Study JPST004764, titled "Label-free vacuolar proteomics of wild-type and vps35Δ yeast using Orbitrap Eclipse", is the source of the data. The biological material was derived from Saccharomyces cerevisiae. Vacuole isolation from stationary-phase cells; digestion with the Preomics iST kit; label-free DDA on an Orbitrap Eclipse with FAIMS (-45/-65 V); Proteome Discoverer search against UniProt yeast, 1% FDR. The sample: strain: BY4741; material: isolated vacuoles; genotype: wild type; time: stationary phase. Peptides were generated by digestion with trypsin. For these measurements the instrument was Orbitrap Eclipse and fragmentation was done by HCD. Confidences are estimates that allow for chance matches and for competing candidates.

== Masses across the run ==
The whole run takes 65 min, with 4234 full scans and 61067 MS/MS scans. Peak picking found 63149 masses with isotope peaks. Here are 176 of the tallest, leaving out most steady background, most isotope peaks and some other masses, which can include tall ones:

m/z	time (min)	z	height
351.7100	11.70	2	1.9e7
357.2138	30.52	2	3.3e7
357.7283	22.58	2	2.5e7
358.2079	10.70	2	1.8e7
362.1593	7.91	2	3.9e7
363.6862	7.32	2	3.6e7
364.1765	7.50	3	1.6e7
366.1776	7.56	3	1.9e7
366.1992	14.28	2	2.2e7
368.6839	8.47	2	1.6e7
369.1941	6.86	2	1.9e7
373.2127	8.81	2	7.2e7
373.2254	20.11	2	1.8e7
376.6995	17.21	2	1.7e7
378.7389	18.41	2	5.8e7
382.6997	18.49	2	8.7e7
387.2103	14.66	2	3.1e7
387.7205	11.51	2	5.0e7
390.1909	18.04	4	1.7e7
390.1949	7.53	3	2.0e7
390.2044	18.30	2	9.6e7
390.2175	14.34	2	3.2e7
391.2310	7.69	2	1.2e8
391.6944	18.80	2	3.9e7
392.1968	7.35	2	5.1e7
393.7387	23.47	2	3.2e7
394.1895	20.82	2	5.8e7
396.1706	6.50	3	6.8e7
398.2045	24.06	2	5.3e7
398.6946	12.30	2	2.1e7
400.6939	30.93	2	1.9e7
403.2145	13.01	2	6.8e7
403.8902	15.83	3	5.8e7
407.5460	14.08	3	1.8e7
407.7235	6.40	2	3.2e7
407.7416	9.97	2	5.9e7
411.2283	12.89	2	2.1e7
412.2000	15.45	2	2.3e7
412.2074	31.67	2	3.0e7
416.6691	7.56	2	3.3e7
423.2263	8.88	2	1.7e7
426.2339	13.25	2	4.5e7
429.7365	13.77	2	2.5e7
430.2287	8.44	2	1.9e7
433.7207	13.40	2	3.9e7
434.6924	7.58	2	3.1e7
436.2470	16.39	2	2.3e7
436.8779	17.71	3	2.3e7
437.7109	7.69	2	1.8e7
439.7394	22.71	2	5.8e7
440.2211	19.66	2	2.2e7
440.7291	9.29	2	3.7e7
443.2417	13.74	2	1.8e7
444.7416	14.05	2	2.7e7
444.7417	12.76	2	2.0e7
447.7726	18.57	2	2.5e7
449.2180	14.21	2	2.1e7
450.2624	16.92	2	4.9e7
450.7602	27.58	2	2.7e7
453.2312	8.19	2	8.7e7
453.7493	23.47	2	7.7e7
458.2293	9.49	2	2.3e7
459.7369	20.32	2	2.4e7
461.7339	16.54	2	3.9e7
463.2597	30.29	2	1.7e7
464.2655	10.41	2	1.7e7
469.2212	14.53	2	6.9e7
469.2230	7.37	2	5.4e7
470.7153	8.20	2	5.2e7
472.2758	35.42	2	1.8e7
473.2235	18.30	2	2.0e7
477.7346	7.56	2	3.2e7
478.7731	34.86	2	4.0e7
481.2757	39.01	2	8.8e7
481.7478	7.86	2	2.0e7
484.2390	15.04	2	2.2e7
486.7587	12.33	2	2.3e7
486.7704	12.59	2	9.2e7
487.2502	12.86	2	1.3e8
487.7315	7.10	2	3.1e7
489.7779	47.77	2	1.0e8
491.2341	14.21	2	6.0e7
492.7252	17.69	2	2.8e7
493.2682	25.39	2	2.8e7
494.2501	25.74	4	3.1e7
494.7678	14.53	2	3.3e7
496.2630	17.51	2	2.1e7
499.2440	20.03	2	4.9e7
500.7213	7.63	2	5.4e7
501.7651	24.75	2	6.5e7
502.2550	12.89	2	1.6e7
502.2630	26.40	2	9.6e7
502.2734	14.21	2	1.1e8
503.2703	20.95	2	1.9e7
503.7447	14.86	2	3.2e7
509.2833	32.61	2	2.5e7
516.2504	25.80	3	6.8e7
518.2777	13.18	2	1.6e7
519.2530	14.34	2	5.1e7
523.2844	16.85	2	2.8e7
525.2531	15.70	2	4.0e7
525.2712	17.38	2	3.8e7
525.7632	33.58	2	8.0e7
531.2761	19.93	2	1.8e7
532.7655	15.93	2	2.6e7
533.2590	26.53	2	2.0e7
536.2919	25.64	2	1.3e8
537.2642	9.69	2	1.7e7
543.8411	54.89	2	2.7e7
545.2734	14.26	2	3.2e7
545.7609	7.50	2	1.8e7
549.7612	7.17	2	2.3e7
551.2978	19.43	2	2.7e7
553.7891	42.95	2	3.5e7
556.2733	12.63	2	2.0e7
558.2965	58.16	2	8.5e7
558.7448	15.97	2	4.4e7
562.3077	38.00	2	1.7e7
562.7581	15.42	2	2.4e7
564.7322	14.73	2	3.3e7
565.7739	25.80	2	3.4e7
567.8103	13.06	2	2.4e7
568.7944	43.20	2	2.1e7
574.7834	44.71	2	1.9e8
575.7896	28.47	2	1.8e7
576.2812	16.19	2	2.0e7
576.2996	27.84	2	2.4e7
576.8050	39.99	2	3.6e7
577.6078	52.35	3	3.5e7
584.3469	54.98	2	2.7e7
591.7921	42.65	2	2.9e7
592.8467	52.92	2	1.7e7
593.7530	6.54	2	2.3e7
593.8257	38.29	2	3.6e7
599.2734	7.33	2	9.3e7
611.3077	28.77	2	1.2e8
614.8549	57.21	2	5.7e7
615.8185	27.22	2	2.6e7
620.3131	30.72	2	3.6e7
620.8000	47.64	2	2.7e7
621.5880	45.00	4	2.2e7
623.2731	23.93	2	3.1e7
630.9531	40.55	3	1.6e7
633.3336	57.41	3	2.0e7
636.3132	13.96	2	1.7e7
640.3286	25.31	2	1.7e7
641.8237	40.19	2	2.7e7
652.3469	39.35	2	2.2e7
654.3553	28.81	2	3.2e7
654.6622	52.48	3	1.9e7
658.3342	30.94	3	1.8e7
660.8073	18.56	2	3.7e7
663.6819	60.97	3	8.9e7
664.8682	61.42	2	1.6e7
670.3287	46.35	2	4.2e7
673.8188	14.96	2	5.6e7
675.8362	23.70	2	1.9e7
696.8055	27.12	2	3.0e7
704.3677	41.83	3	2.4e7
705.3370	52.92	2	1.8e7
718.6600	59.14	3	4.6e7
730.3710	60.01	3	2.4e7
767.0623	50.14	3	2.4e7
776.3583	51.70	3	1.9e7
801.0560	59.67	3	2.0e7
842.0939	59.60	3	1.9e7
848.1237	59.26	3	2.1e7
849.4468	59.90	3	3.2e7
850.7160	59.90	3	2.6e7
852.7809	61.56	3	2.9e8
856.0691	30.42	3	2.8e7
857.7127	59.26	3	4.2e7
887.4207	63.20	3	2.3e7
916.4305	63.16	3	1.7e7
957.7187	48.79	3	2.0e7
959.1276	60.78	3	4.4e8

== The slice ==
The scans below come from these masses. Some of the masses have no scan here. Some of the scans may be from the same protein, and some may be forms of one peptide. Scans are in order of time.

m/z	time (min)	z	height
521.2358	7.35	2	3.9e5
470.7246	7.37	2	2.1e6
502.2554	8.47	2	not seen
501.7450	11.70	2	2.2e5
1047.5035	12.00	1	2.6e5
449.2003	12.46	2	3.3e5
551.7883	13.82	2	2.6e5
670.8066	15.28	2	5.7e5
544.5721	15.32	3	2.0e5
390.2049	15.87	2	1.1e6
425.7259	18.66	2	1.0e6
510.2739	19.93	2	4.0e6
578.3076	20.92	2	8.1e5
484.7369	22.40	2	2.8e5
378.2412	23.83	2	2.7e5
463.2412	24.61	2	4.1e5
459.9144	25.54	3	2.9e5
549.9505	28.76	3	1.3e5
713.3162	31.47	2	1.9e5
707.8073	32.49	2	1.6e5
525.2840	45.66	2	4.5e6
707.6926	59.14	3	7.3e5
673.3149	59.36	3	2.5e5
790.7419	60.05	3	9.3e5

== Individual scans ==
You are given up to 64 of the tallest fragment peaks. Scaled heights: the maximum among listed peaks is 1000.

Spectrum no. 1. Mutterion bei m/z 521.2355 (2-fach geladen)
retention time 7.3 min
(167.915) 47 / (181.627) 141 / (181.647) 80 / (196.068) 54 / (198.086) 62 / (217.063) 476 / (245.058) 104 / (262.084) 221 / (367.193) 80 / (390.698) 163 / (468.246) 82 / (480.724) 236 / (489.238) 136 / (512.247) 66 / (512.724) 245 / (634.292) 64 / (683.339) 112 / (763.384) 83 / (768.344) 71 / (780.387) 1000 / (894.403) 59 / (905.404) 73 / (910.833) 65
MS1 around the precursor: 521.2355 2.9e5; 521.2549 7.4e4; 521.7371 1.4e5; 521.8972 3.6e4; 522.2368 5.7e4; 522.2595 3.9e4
Possible peptides: {"M(ox)NPNTTGYK": "99%"}
Protein: tRNA (guanine(26)-N(2))-dimethyltransferase, mitochondrial (TRM1, P15565)
Peak identities:
367.193	y3
468.246	y4
683.339	y6
780.387	y7
390.698	y7(2+)
262.084	b2
198.086	b2-CH4SO
245.058	b2-NH3
489.238	precursor-CH4SO(2+)
512.724	precursor-NH3(2+)

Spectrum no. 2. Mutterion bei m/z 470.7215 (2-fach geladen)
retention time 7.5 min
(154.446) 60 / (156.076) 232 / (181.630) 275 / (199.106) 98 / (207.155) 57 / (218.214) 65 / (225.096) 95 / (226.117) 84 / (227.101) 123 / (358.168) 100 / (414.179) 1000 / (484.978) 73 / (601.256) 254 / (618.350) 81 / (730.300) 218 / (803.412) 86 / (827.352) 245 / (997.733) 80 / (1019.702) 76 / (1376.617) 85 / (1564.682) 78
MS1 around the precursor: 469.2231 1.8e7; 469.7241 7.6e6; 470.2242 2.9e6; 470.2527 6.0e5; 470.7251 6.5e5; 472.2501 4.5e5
Possible peptides: {"IPENETTH": "99%"}
Protein: ISWI chromatin-remodeling complex ATPase ISW1 (ISW1, P38144)
Peak identities:
156.076	y1
358.168	y3
601.256	y5
730.300	y6
827.352	y7
414.179	y7(2+)
199.106	internal PE-CO
227.101	internal PE

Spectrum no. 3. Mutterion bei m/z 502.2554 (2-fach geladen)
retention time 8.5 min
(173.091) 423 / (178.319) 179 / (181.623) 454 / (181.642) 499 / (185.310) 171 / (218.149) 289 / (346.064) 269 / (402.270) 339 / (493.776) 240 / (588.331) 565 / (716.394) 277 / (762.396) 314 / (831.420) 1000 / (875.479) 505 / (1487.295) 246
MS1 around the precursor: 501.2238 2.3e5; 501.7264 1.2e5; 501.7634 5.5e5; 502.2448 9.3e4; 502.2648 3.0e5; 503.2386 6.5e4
Possible peptides: {"TADQGEALAK": "99%"}
Protein: Ras-related protein SEC4 (SEC4, P07560)
Peak identities:
218.149	y2
402.270	y4
588.331	y6
716.394	y7
831.420	y8
173.091	b2

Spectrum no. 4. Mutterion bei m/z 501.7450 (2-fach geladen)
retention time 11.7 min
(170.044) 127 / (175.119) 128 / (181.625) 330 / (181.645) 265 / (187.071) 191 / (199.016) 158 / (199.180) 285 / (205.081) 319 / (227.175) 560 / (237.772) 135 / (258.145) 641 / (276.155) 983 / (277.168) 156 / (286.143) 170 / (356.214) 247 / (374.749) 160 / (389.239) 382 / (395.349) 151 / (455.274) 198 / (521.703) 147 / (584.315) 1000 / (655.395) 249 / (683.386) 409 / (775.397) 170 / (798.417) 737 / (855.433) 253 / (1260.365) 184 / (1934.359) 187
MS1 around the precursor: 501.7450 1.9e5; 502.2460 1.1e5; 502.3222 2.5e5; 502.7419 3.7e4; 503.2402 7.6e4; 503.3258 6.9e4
Possible peptides: {"RIGQEVDGE": "99%"}
Protein: Small ribosomal subunit protein eS6A (RPS6A, P0CX37)
Peak identities:
205.081	y2
455.274	b4
584.315	b5
683.386	b6
798.417	b7
855.433	b8
187.071	y2-H2O

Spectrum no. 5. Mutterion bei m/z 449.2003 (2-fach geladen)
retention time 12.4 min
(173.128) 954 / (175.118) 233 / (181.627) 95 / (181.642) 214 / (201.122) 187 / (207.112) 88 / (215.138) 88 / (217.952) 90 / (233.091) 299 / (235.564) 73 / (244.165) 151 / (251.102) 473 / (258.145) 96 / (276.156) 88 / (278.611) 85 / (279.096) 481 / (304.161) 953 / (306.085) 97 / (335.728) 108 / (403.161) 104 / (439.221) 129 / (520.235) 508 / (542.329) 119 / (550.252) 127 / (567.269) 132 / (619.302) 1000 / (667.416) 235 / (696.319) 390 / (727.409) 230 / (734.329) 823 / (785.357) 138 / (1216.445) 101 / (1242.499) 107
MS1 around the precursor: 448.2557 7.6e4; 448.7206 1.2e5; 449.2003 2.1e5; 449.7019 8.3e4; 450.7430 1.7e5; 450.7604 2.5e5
Possible peptides: {"YDVTDER": "99%"}
Protein: Ras-related protein SEC4 (SEC4, P07560)
Peak identities:
175.118	y1
304.161	y2
520.235	y4
619.302	y5
734.329	y6
279.096	b2
251.102	a2
173.128	internal VT-CO
201.122	internal VT

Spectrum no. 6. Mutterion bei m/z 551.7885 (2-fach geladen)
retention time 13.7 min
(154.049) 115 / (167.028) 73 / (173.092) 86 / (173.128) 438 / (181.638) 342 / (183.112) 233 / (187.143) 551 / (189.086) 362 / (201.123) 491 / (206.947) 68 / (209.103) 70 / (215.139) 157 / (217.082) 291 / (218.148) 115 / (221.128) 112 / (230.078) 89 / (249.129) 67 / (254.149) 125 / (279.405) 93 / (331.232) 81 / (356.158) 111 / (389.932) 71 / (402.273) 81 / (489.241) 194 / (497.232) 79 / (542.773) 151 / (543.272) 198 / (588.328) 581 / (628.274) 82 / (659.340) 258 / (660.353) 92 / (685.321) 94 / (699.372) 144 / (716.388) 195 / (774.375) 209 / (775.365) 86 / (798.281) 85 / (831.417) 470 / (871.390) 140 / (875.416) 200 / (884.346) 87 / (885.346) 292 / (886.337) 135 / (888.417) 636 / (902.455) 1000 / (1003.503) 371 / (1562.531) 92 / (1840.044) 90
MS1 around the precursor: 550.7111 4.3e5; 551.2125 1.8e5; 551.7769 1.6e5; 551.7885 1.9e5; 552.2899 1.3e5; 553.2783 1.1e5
Against scan 3, this peptide measures about 99.07 Da heavier. Recurring here: that scan's y2, y4, y6, y7 and y8.
Possible peptides: {"VTADQGEALAK": "99%"}
Protein: Ras-related protein SEC4 (SEC4, P07560)
Peak identities:
218.148	y2
331.232	y3
402.273	y4
588.328	y6
716.388	y7
831.417	y8
902.455	y9
1003.503	y10
201.123	b2
699.372	y7-NH3
183.112	b2-H2O
254.149	b3-H2O
497.232	b5-H2O
173.128	a2
543.272	precursor-NH3(2+)
173.092	internal TA

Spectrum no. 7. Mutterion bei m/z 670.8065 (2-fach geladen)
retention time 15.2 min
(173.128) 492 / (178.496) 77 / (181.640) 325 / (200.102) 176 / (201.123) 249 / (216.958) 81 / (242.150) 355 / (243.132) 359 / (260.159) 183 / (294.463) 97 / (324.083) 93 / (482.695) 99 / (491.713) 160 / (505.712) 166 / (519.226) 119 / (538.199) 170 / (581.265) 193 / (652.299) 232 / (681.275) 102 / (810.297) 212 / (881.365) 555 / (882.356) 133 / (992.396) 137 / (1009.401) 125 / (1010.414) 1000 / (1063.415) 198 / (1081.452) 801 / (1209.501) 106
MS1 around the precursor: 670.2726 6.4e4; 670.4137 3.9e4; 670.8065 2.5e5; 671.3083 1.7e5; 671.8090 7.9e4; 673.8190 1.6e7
Possible peptides: {"TVNEHANDEAQL": "99%"}
Protein: Ras-related protein SEC4 (SEC4, P07560)
Peak identities:
260.159	y2
201.123	b2
581.265	b5
652.299	b6
881.365	b8
1010.414	b9
505.712	b9(2+)
1081.452	b10
1209.501	b11
242.150	y2-H2O
243.132	y2-NH3
992.396	b9-H2O
173.128	a2
200.102	internal AQ

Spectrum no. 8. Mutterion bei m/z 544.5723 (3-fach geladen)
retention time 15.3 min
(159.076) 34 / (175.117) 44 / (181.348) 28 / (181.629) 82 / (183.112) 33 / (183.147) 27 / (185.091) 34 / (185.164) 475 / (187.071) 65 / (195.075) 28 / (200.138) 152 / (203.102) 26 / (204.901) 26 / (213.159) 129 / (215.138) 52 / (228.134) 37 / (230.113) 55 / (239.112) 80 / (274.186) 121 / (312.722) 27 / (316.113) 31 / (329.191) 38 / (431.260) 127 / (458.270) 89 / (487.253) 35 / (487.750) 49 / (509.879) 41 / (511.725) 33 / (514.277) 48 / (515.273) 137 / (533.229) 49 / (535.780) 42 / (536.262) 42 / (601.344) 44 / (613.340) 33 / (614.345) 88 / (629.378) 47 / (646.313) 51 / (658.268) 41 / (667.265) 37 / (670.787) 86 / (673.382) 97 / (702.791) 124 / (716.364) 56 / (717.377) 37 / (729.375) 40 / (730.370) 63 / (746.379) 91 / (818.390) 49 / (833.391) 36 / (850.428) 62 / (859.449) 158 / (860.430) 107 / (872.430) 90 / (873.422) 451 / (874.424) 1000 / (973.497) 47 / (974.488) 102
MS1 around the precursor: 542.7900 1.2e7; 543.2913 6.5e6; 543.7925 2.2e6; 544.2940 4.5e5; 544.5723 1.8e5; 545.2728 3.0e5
Possible peptides: {"NLAEM(ox)SHFHC(cam)DVR": "90%"}
Protein: Vacuolar cation-transporting ATPase YPK9 (YPK9, Q12697)
Peak identities:
175.117	y1
274.186	y2
667.265	y10(2+)
702.791	y11(2+)
228.134	b2
658.268	y10-H2O(2+)
670.787	y11-CH4SO(2+)
533.229	b9-H2O(2+)
200.138	a2

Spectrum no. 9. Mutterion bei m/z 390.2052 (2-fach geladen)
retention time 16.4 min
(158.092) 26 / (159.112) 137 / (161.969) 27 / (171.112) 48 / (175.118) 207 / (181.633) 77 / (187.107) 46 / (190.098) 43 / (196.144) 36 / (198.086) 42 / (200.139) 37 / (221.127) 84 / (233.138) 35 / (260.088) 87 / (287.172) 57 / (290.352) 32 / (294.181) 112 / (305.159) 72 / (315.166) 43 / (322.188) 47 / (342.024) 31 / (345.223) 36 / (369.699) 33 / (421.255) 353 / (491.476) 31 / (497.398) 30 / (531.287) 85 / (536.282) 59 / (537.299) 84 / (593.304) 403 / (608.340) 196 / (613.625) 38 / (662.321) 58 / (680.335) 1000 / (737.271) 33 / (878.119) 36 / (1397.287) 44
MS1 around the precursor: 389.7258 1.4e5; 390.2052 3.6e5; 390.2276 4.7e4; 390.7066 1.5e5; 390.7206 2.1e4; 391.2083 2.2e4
Possible peptides: {"VSGDVFR": "99%"}
Protein: Vacuolar cation-transporting ATPase YPK9 (YPK9, Q12697)
Peak identities:
175.118	y1
322.188	y2
421.255	y3
536.282	y4
593.304	y5
680.335	y6
187.107	b2
158.092	y1-NH3
305.159	y2-NH3
662.321	y6-H2O
159.112	a2
260.088	internal SGD

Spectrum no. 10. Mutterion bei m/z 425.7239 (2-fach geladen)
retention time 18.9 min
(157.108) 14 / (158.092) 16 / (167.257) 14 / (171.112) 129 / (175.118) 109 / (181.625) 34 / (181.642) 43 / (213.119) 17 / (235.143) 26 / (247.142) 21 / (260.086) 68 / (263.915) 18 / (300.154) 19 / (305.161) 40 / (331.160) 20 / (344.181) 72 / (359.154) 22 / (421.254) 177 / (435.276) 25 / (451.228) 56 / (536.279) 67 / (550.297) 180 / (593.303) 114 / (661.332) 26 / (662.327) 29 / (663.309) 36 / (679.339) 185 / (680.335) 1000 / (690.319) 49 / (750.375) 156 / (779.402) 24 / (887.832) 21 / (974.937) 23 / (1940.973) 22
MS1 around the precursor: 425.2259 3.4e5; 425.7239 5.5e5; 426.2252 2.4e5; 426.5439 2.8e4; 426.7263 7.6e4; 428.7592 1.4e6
Compared with scan 9, the neutral mass is about 71.04 Da heavier. Shared peaks include that scan's y1, y3, y4, y5 and y6.
Possible peptides: {"AVSGDVFR": "99%"}
Protein: Vacuolar cation-transporting ATPase YPK9 (YPK9, Q12697)
Peak identities:
175.118	y1
421.254	y3
536.279	y4
593.303	y5
680.335	y6
779.402	y7
171.112	b2
157.108	y1-H2O
158.092	y1-NH3
305.161	y2-NH3
662.327	y6-H2O
663.309	y6-NH3
247.142	internal VF
260.086	internal SGD
359.154	internal VSGD

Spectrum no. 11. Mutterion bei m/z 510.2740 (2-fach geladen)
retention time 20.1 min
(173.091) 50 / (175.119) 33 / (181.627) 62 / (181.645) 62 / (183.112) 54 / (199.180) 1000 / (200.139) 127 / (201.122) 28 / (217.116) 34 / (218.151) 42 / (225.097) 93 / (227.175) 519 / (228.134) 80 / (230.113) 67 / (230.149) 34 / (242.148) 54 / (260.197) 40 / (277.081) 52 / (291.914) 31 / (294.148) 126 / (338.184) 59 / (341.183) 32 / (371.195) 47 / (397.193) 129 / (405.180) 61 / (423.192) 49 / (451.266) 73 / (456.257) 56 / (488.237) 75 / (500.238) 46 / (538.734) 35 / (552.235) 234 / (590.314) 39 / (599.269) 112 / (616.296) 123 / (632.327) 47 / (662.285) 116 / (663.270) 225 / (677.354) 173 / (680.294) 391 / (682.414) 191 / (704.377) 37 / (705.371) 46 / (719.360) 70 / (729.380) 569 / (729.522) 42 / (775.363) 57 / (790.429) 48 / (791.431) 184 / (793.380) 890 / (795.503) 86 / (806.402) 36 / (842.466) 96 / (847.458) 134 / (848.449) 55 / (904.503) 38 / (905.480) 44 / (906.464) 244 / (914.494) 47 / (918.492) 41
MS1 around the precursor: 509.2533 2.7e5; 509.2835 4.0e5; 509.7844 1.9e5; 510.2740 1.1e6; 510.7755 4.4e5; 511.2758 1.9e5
Possible peptides: {"LLIQEEM(ox)K": "99%"}
Protein: Vacuolar cation-transporting ATPase YPK9 (YPK9, Q12697)
Peak identities:
294.148	y2
423.192	y3
552.235	y4
680.294	y5
793.380	y6
397.193	y6(2+)
906.464	y7
227.175	b2
230.149	y2-CH4SO
405.180	y3-H2O
488.237	y4-CH4SO
616.296	y5-CH4SO
662.285	y5-H2O
663.270	y5-NH3
729.380	y6-CH4SO
775.363	y6-H2O
842.466	y7-CH4SO
199.180	a2
371.195	internal IQE
500.238	internal IQEE

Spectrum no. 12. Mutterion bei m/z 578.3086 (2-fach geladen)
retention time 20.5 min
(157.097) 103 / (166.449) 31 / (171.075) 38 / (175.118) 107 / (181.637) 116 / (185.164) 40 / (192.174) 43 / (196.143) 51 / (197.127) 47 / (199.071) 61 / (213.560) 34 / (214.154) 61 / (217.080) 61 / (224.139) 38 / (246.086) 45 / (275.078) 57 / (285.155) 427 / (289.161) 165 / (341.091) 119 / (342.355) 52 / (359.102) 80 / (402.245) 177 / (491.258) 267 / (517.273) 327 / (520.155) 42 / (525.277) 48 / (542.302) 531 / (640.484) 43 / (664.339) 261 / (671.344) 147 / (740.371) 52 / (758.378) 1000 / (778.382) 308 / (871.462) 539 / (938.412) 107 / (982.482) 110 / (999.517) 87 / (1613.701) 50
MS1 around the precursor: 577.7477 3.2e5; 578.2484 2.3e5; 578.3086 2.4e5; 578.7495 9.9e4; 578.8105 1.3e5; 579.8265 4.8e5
Possible peptides: {"GVQISEPNGVR": "99%"}
Protein: Vacuolar cation-transporting ATPase YPK9 (YPK9, Q12697)
Peak identities:
175.118	y1
542.302	y5
671.344	y6
758.378	y7
871.462	y8
999.517	y9
157.097	b2
285.155	b3
525.277	y5-NH3
740.371	y7-H2O
982.482	y9-NH3
491.258	y9-H2O(2+)
199.071	internal SE-H2O
217.080	internal SE

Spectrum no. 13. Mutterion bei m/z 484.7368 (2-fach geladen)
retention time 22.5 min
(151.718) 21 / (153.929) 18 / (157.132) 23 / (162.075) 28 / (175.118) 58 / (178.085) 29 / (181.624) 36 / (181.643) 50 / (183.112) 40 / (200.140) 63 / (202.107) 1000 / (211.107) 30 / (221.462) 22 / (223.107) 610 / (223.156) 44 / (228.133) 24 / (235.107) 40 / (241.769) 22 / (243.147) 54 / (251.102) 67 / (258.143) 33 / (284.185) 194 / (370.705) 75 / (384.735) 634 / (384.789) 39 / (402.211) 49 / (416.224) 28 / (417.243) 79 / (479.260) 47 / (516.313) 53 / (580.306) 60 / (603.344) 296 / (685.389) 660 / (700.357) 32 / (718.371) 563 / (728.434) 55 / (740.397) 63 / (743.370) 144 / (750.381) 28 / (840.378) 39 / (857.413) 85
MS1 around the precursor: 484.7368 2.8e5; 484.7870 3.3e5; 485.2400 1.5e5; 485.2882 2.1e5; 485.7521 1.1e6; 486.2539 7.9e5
Possible peptides: {"SYDSVLER": "99%"}
Protein: Cofilin (COF1, Q03048)
Peak identities:
175.118	y1
417.243	y3
516.313	y4
603.344	y5
718.371	y6
251.102	b2
700.357	y6-H2O
223.107	a2

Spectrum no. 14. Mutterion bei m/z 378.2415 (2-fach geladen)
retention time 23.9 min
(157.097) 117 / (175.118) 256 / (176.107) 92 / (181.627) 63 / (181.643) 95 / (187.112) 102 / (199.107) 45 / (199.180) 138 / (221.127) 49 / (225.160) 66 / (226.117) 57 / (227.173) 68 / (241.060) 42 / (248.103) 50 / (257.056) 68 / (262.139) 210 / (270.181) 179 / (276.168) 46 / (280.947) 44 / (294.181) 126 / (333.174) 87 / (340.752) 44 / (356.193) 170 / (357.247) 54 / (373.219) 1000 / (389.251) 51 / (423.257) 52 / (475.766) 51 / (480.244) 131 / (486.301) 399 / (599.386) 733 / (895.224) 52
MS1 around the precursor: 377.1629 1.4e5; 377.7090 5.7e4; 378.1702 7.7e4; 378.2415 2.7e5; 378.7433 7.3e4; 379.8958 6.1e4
Possible peptides: {"GVLLPTR": "99%"}
Protein: Small ribosomal subunit protein eS6A (RPS6A, P0CX37)
Peak identities:
175.118	y1
276.168	y2
373.219	y3
486.301	y4
599.386	y5
157.097	b2
270.181	b3
356.193	y3-NH3
199.107	internal PT
199.180	internal LL-CO
227.173	internal LL

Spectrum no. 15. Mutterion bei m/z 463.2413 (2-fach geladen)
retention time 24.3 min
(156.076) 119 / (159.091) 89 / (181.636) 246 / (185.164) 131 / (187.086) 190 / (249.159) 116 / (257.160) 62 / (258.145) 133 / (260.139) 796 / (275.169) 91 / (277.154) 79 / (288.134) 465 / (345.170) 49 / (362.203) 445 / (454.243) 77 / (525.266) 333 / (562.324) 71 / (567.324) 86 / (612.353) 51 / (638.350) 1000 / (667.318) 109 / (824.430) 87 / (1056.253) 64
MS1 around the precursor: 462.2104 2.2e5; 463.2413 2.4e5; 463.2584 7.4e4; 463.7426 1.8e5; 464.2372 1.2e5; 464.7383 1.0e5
Possible peptides: {"TWLYSQK": "99%"}
Protein: Vacuolar cation-transporting ATPase YPK9 (YPK9, Q12697)
Peak identities:
275.169	y2
362.203	y3
525.266	y4
638.350	y5
824.430	y6
288.134	b2
257.160	y2-H2O
258.145	y2-NH3
260.139	a2
249.159	internal LY-CO
277.154	internal LY
159.091	imm. W

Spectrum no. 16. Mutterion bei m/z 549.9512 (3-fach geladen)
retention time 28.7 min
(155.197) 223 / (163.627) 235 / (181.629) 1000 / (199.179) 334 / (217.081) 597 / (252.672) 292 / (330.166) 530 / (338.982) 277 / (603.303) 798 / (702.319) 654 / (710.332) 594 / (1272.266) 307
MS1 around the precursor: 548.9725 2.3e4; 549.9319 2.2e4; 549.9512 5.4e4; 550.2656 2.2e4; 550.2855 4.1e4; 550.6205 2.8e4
Possible peptides: {"SEIIPAVVHPDSNNR": "90%"}
Protein: Vacuolar cation-transporting ATPase YPK9 (YPK9, Q12697)
Peak identities:
702.319	y6
603.303	y11(2+)
217.081	b2
330.166	b3

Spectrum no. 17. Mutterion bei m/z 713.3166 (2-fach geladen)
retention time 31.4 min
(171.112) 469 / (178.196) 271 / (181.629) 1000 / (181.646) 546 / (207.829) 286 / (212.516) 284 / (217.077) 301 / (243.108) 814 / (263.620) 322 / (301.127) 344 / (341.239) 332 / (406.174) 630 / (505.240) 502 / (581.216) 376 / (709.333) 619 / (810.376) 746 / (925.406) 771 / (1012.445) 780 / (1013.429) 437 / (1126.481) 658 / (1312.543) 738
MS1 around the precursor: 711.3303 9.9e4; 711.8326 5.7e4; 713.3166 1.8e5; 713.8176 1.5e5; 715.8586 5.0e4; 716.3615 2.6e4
Possible peptides: {"LGENSDTGFVYHS": "99%"}
Protein: Vacuolar cation-transporting ATPase YPK9 (YPK9, Q12697)
Peak identities:
243.108	y2
406.174	y3
505.240	y4
709.333	y6
810.376	y7
925.406	y8
1012.445	y9
1126.481	y10
1312.543	y12
171.112	b2
301.127	internal YH

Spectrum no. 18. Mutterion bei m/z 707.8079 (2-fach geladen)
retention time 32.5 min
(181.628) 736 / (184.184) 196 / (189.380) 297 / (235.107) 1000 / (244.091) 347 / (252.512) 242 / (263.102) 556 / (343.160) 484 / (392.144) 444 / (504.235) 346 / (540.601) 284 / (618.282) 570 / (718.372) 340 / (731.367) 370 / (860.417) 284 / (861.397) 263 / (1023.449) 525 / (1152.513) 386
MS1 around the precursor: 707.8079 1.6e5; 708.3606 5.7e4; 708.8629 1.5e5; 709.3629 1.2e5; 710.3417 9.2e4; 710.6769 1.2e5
Possible peptides: {"DFEYEINGNEGK": "99%"}
Protein: Cofilin (COF1, Q03048)
Peak identities:
504.235	y5
618.282	y6
731.367	y7
1152.513	y10
263.102	b2
392.144	b3
235.107	a2
244.091	internal NE

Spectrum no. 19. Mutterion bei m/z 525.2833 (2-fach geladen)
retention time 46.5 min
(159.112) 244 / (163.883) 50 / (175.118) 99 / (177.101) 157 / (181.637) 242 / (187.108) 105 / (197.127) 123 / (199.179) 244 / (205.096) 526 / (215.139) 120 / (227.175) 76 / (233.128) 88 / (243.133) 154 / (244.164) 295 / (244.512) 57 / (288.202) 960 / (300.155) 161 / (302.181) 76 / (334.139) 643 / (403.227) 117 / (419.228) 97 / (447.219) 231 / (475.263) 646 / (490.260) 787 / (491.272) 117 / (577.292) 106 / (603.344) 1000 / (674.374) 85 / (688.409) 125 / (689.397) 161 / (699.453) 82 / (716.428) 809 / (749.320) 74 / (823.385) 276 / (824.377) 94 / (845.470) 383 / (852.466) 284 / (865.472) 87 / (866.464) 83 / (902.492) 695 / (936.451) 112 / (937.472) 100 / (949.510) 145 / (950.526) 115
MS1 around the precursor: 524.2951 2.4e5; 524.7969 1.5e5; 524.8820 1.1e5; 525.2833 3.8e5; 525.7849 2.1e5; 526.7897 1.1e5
Possible peptides: {"FGELLSDIR": "99%"}
Protein: Vacuolar cation-transporting ATPase YPK9 (YPK9, Q12697)
Peak identities:
175.118	y1
288.202	y2
403.227	y3
490.260	y4
603.344	y5
716.428	y6
845.470	y7
902.492	y8
205.096	b2
334.139	b3
447.219	b4
177.101	a2
419.228	a4
199.179	internal LL-CO
215.139	internal EL-CO
227.175	internal LL
243.133	internal EL
300.155	internal GEL

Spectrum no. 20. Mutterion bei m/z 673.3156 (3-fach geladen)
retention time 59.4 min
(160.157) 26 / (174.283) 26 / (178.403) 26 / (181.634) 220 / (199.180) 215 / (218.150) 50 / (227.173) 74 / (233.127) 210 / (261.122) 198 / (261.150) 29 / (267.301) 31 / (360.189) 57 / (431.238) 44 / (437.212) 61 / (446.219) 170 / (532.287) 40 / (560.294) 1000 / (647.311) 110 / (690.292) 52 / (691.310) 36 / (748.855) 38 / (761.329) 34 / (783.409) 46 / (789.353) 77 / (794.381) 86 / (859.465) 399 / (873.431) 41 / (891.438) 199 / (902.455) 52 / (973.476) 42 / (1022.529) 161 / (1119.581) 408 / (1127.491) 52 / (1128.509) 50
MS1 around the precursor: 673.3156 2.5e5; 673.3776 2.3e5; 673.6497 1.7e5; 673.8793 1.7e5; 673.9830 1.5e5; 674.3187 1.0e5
Possible peptides: {"YPYVFLNDDPFTDHFK": "90%"}
Protein: Probable mannosyltransferase KTR7 (KTR7, P40504)
Peak identities:
431.238	y3
647.311	y5
794.381	y6
891.438	y7
446.219	y7(2+)
261.122	b2
783.409	b6
1127.491	b9
873.431	y7-H2O
437.212	y7-H2O(2+)
789.353	y13-NH3(2+)
233.127	a2
360.189	internal PYV

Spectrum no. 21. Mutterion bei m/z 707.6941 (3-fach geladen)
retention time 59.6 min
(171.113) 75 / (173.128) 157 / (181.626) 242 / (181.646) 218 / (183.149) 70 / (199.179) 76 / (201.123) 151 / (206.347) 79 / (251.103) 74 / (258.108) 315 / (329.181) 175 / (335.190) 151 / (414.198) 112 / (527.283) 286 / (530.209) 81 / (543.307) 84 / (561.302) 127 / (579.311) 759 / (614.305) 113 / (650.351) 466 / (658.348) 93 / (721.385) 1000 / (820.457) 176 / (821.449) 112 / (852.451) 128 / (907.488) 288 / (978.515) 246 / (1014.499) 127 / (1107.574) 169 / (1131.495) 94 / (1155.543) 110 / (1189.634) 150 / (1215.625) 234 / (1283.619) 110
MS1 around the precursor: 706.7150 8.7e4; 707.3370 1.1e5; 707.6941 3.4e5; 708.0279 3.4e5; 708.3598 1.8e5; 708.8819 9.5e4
Possible peptides: {"AADVGISLSEAEASVAAPFTSK": "99%"}
Protein: Vacuolar cation-transporting ATPase YPK9 (YPK9, Q12697)
Peak identities:
335.190	y3
579.311	y5
650.351	y6
721.385	y7
820.457	y8
907.488	y9
978.515	y10
1107.574	y11
258.108	b3
414.198	b5
527.283	b6
614.305	b7
1014.499	b11
561.302	y5-H2O
1283.619	b14-H2O
171.113	internal GI
173.128	internal IS-CO
201.123	internal IS
329.181	internal ASVA

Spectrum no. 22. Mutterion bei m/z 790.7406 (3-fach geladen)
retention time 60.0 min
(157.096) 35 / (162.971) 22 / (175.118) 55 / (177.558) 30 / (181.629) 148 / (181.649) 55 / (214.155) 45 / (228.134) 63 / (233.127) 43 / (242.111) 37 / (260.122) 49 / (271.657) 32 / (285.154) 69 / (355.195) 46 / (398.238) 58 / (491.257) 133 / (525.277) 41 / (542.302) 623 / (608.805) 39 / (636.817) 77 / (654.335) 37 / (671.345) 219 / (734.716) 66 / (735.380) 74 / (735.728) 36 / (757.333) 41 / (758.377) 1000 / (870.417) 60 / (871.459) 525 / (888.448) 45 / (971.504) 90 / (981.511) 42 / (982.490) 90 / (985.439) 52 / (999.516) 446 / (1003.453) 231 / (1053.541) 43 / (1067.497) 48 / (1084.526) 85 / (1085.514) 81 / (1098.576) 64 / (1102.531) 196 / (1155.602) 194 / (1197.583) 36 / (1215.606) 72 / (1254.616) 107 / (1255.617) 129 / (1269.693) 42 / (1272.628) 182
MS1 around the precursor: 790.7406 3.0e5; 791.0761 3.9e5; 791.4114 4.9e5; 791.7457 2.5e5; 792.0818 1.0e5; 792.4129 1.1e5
Relative to scan 12, the neutral mass is about 1214.60 Da heavier. Shared peaks include scan 12's y1, y5, y6, y7, y8 and y9.
Possible peptides: {"TGTLTEDGLDVLGVQISEPNGVR": "99%"}
Protein: Vacuolar cation-transporting ATPase YPK9 (YPK9, Q12697)
Peak identities:
175.118	y1
542.302	y5
271.657	y5(2+)
671.345	y6
758.377	y7
871.459	y8
999.516	y9
1098.576	y10
1155.602	y11
260.122	b3
1003.453	b10
1102.531	b11
1215.606	b12
1272.628	b13
525.277	y5-NH3
981.511	y9-H2O
982.490	y9-NH3
491.257	y9-H2O(2+)
242.111	b3-H2O
355.195	b4-H2O
757.333	b8-H2O
870.417	b9-H2O
985.439	b10-H2O
1197.583	b12-H2O
1254.616	b13-H2O
157.096	internal GV
228.134	internal VQ
285.154	internal GVQ
398.238	internal LGVQ
1255.617	b13-H2O+i

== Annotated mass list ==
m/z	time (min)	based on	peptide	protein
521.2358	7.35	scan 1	M(ox)NPNTTGYK	TRM1
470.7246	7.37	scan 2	IPENETTH	ISW1
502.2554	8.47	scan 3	TADQGEALAK	SEC4
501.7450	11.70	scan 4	RIGQEVDGE	RPS6A
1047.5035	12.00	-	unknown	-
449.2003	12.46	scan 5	YDVTDER	SEC4
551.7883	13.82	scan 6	VTADQGEALAK	SEC4
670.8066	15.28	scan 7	TVNEHANDEAQL	SEC4
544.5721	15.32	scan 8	NLAEM(ox)SHFHC(cam)DVR	YPK9
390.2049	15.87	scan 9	VSGDVFR	YPK9
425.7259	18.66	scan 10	AVSGDVFR	YPK9
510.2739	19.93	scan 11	LLIQEEM(ox)K	YPK9
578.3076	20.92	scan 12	GVQISEPNGVR	YPK9
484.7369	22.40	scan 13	SYDSVLER	COF1
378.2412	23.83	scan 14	GVLLPTR	RPS6A
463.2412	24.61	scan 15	TWLYSQK	YPK9
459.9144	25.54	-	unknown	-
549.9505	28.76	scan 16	SEIIPAVVHPDSNNR	YPK9
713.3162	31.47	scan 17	LGENSDTGFVYHS	YPK9
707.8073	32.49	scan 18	DFEYEINGNEGK	COF1
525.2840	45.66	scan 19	FGELLSDIR	YPK9
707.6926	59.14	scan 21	AADVGISLSEAEASVAAPFTSK	YPK9
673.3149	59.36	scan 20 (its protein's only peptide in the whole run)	YPYVFLNDDPFTDHFK	KTR7 (rests on one peptide)
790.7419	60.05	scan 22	TGTLTEDGLDVLGVQISEPNGVR	YPK9

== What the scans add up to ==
- Scans 3, 5, 6 and 7: 4 peptides of Ras-related protein SEC4 (SEC4, P07560). These scans cover residues 100-106, 117-128 and 142-152 of its 215 residues.
- Scans 4 and 14: 2 peptides of Small ribosomal subunit protein eS6A (RPS6A, P0CX37). These scans cover residues 31-39 and 66-72 of its 236 residues.
- Scans 8, 9, 10, 11, 12, 15, 16, 17, 19, 21 and 22: 11 peptides of Vacuolar cation-transporting ATPase YPK9 (YPK9, Q12697). These scans cover residues 199-211, 542-554, 783-805, 809-817, 899-913, 1003-1009, 1129-1136, 1197-1218 and 1461-1468 of its 1472 residues.
- Scans 13 and 18: 2 peptides of Cofilin (COF1, Q03048). These scans cover residues 68-79 and 128-135 of its 143 residues.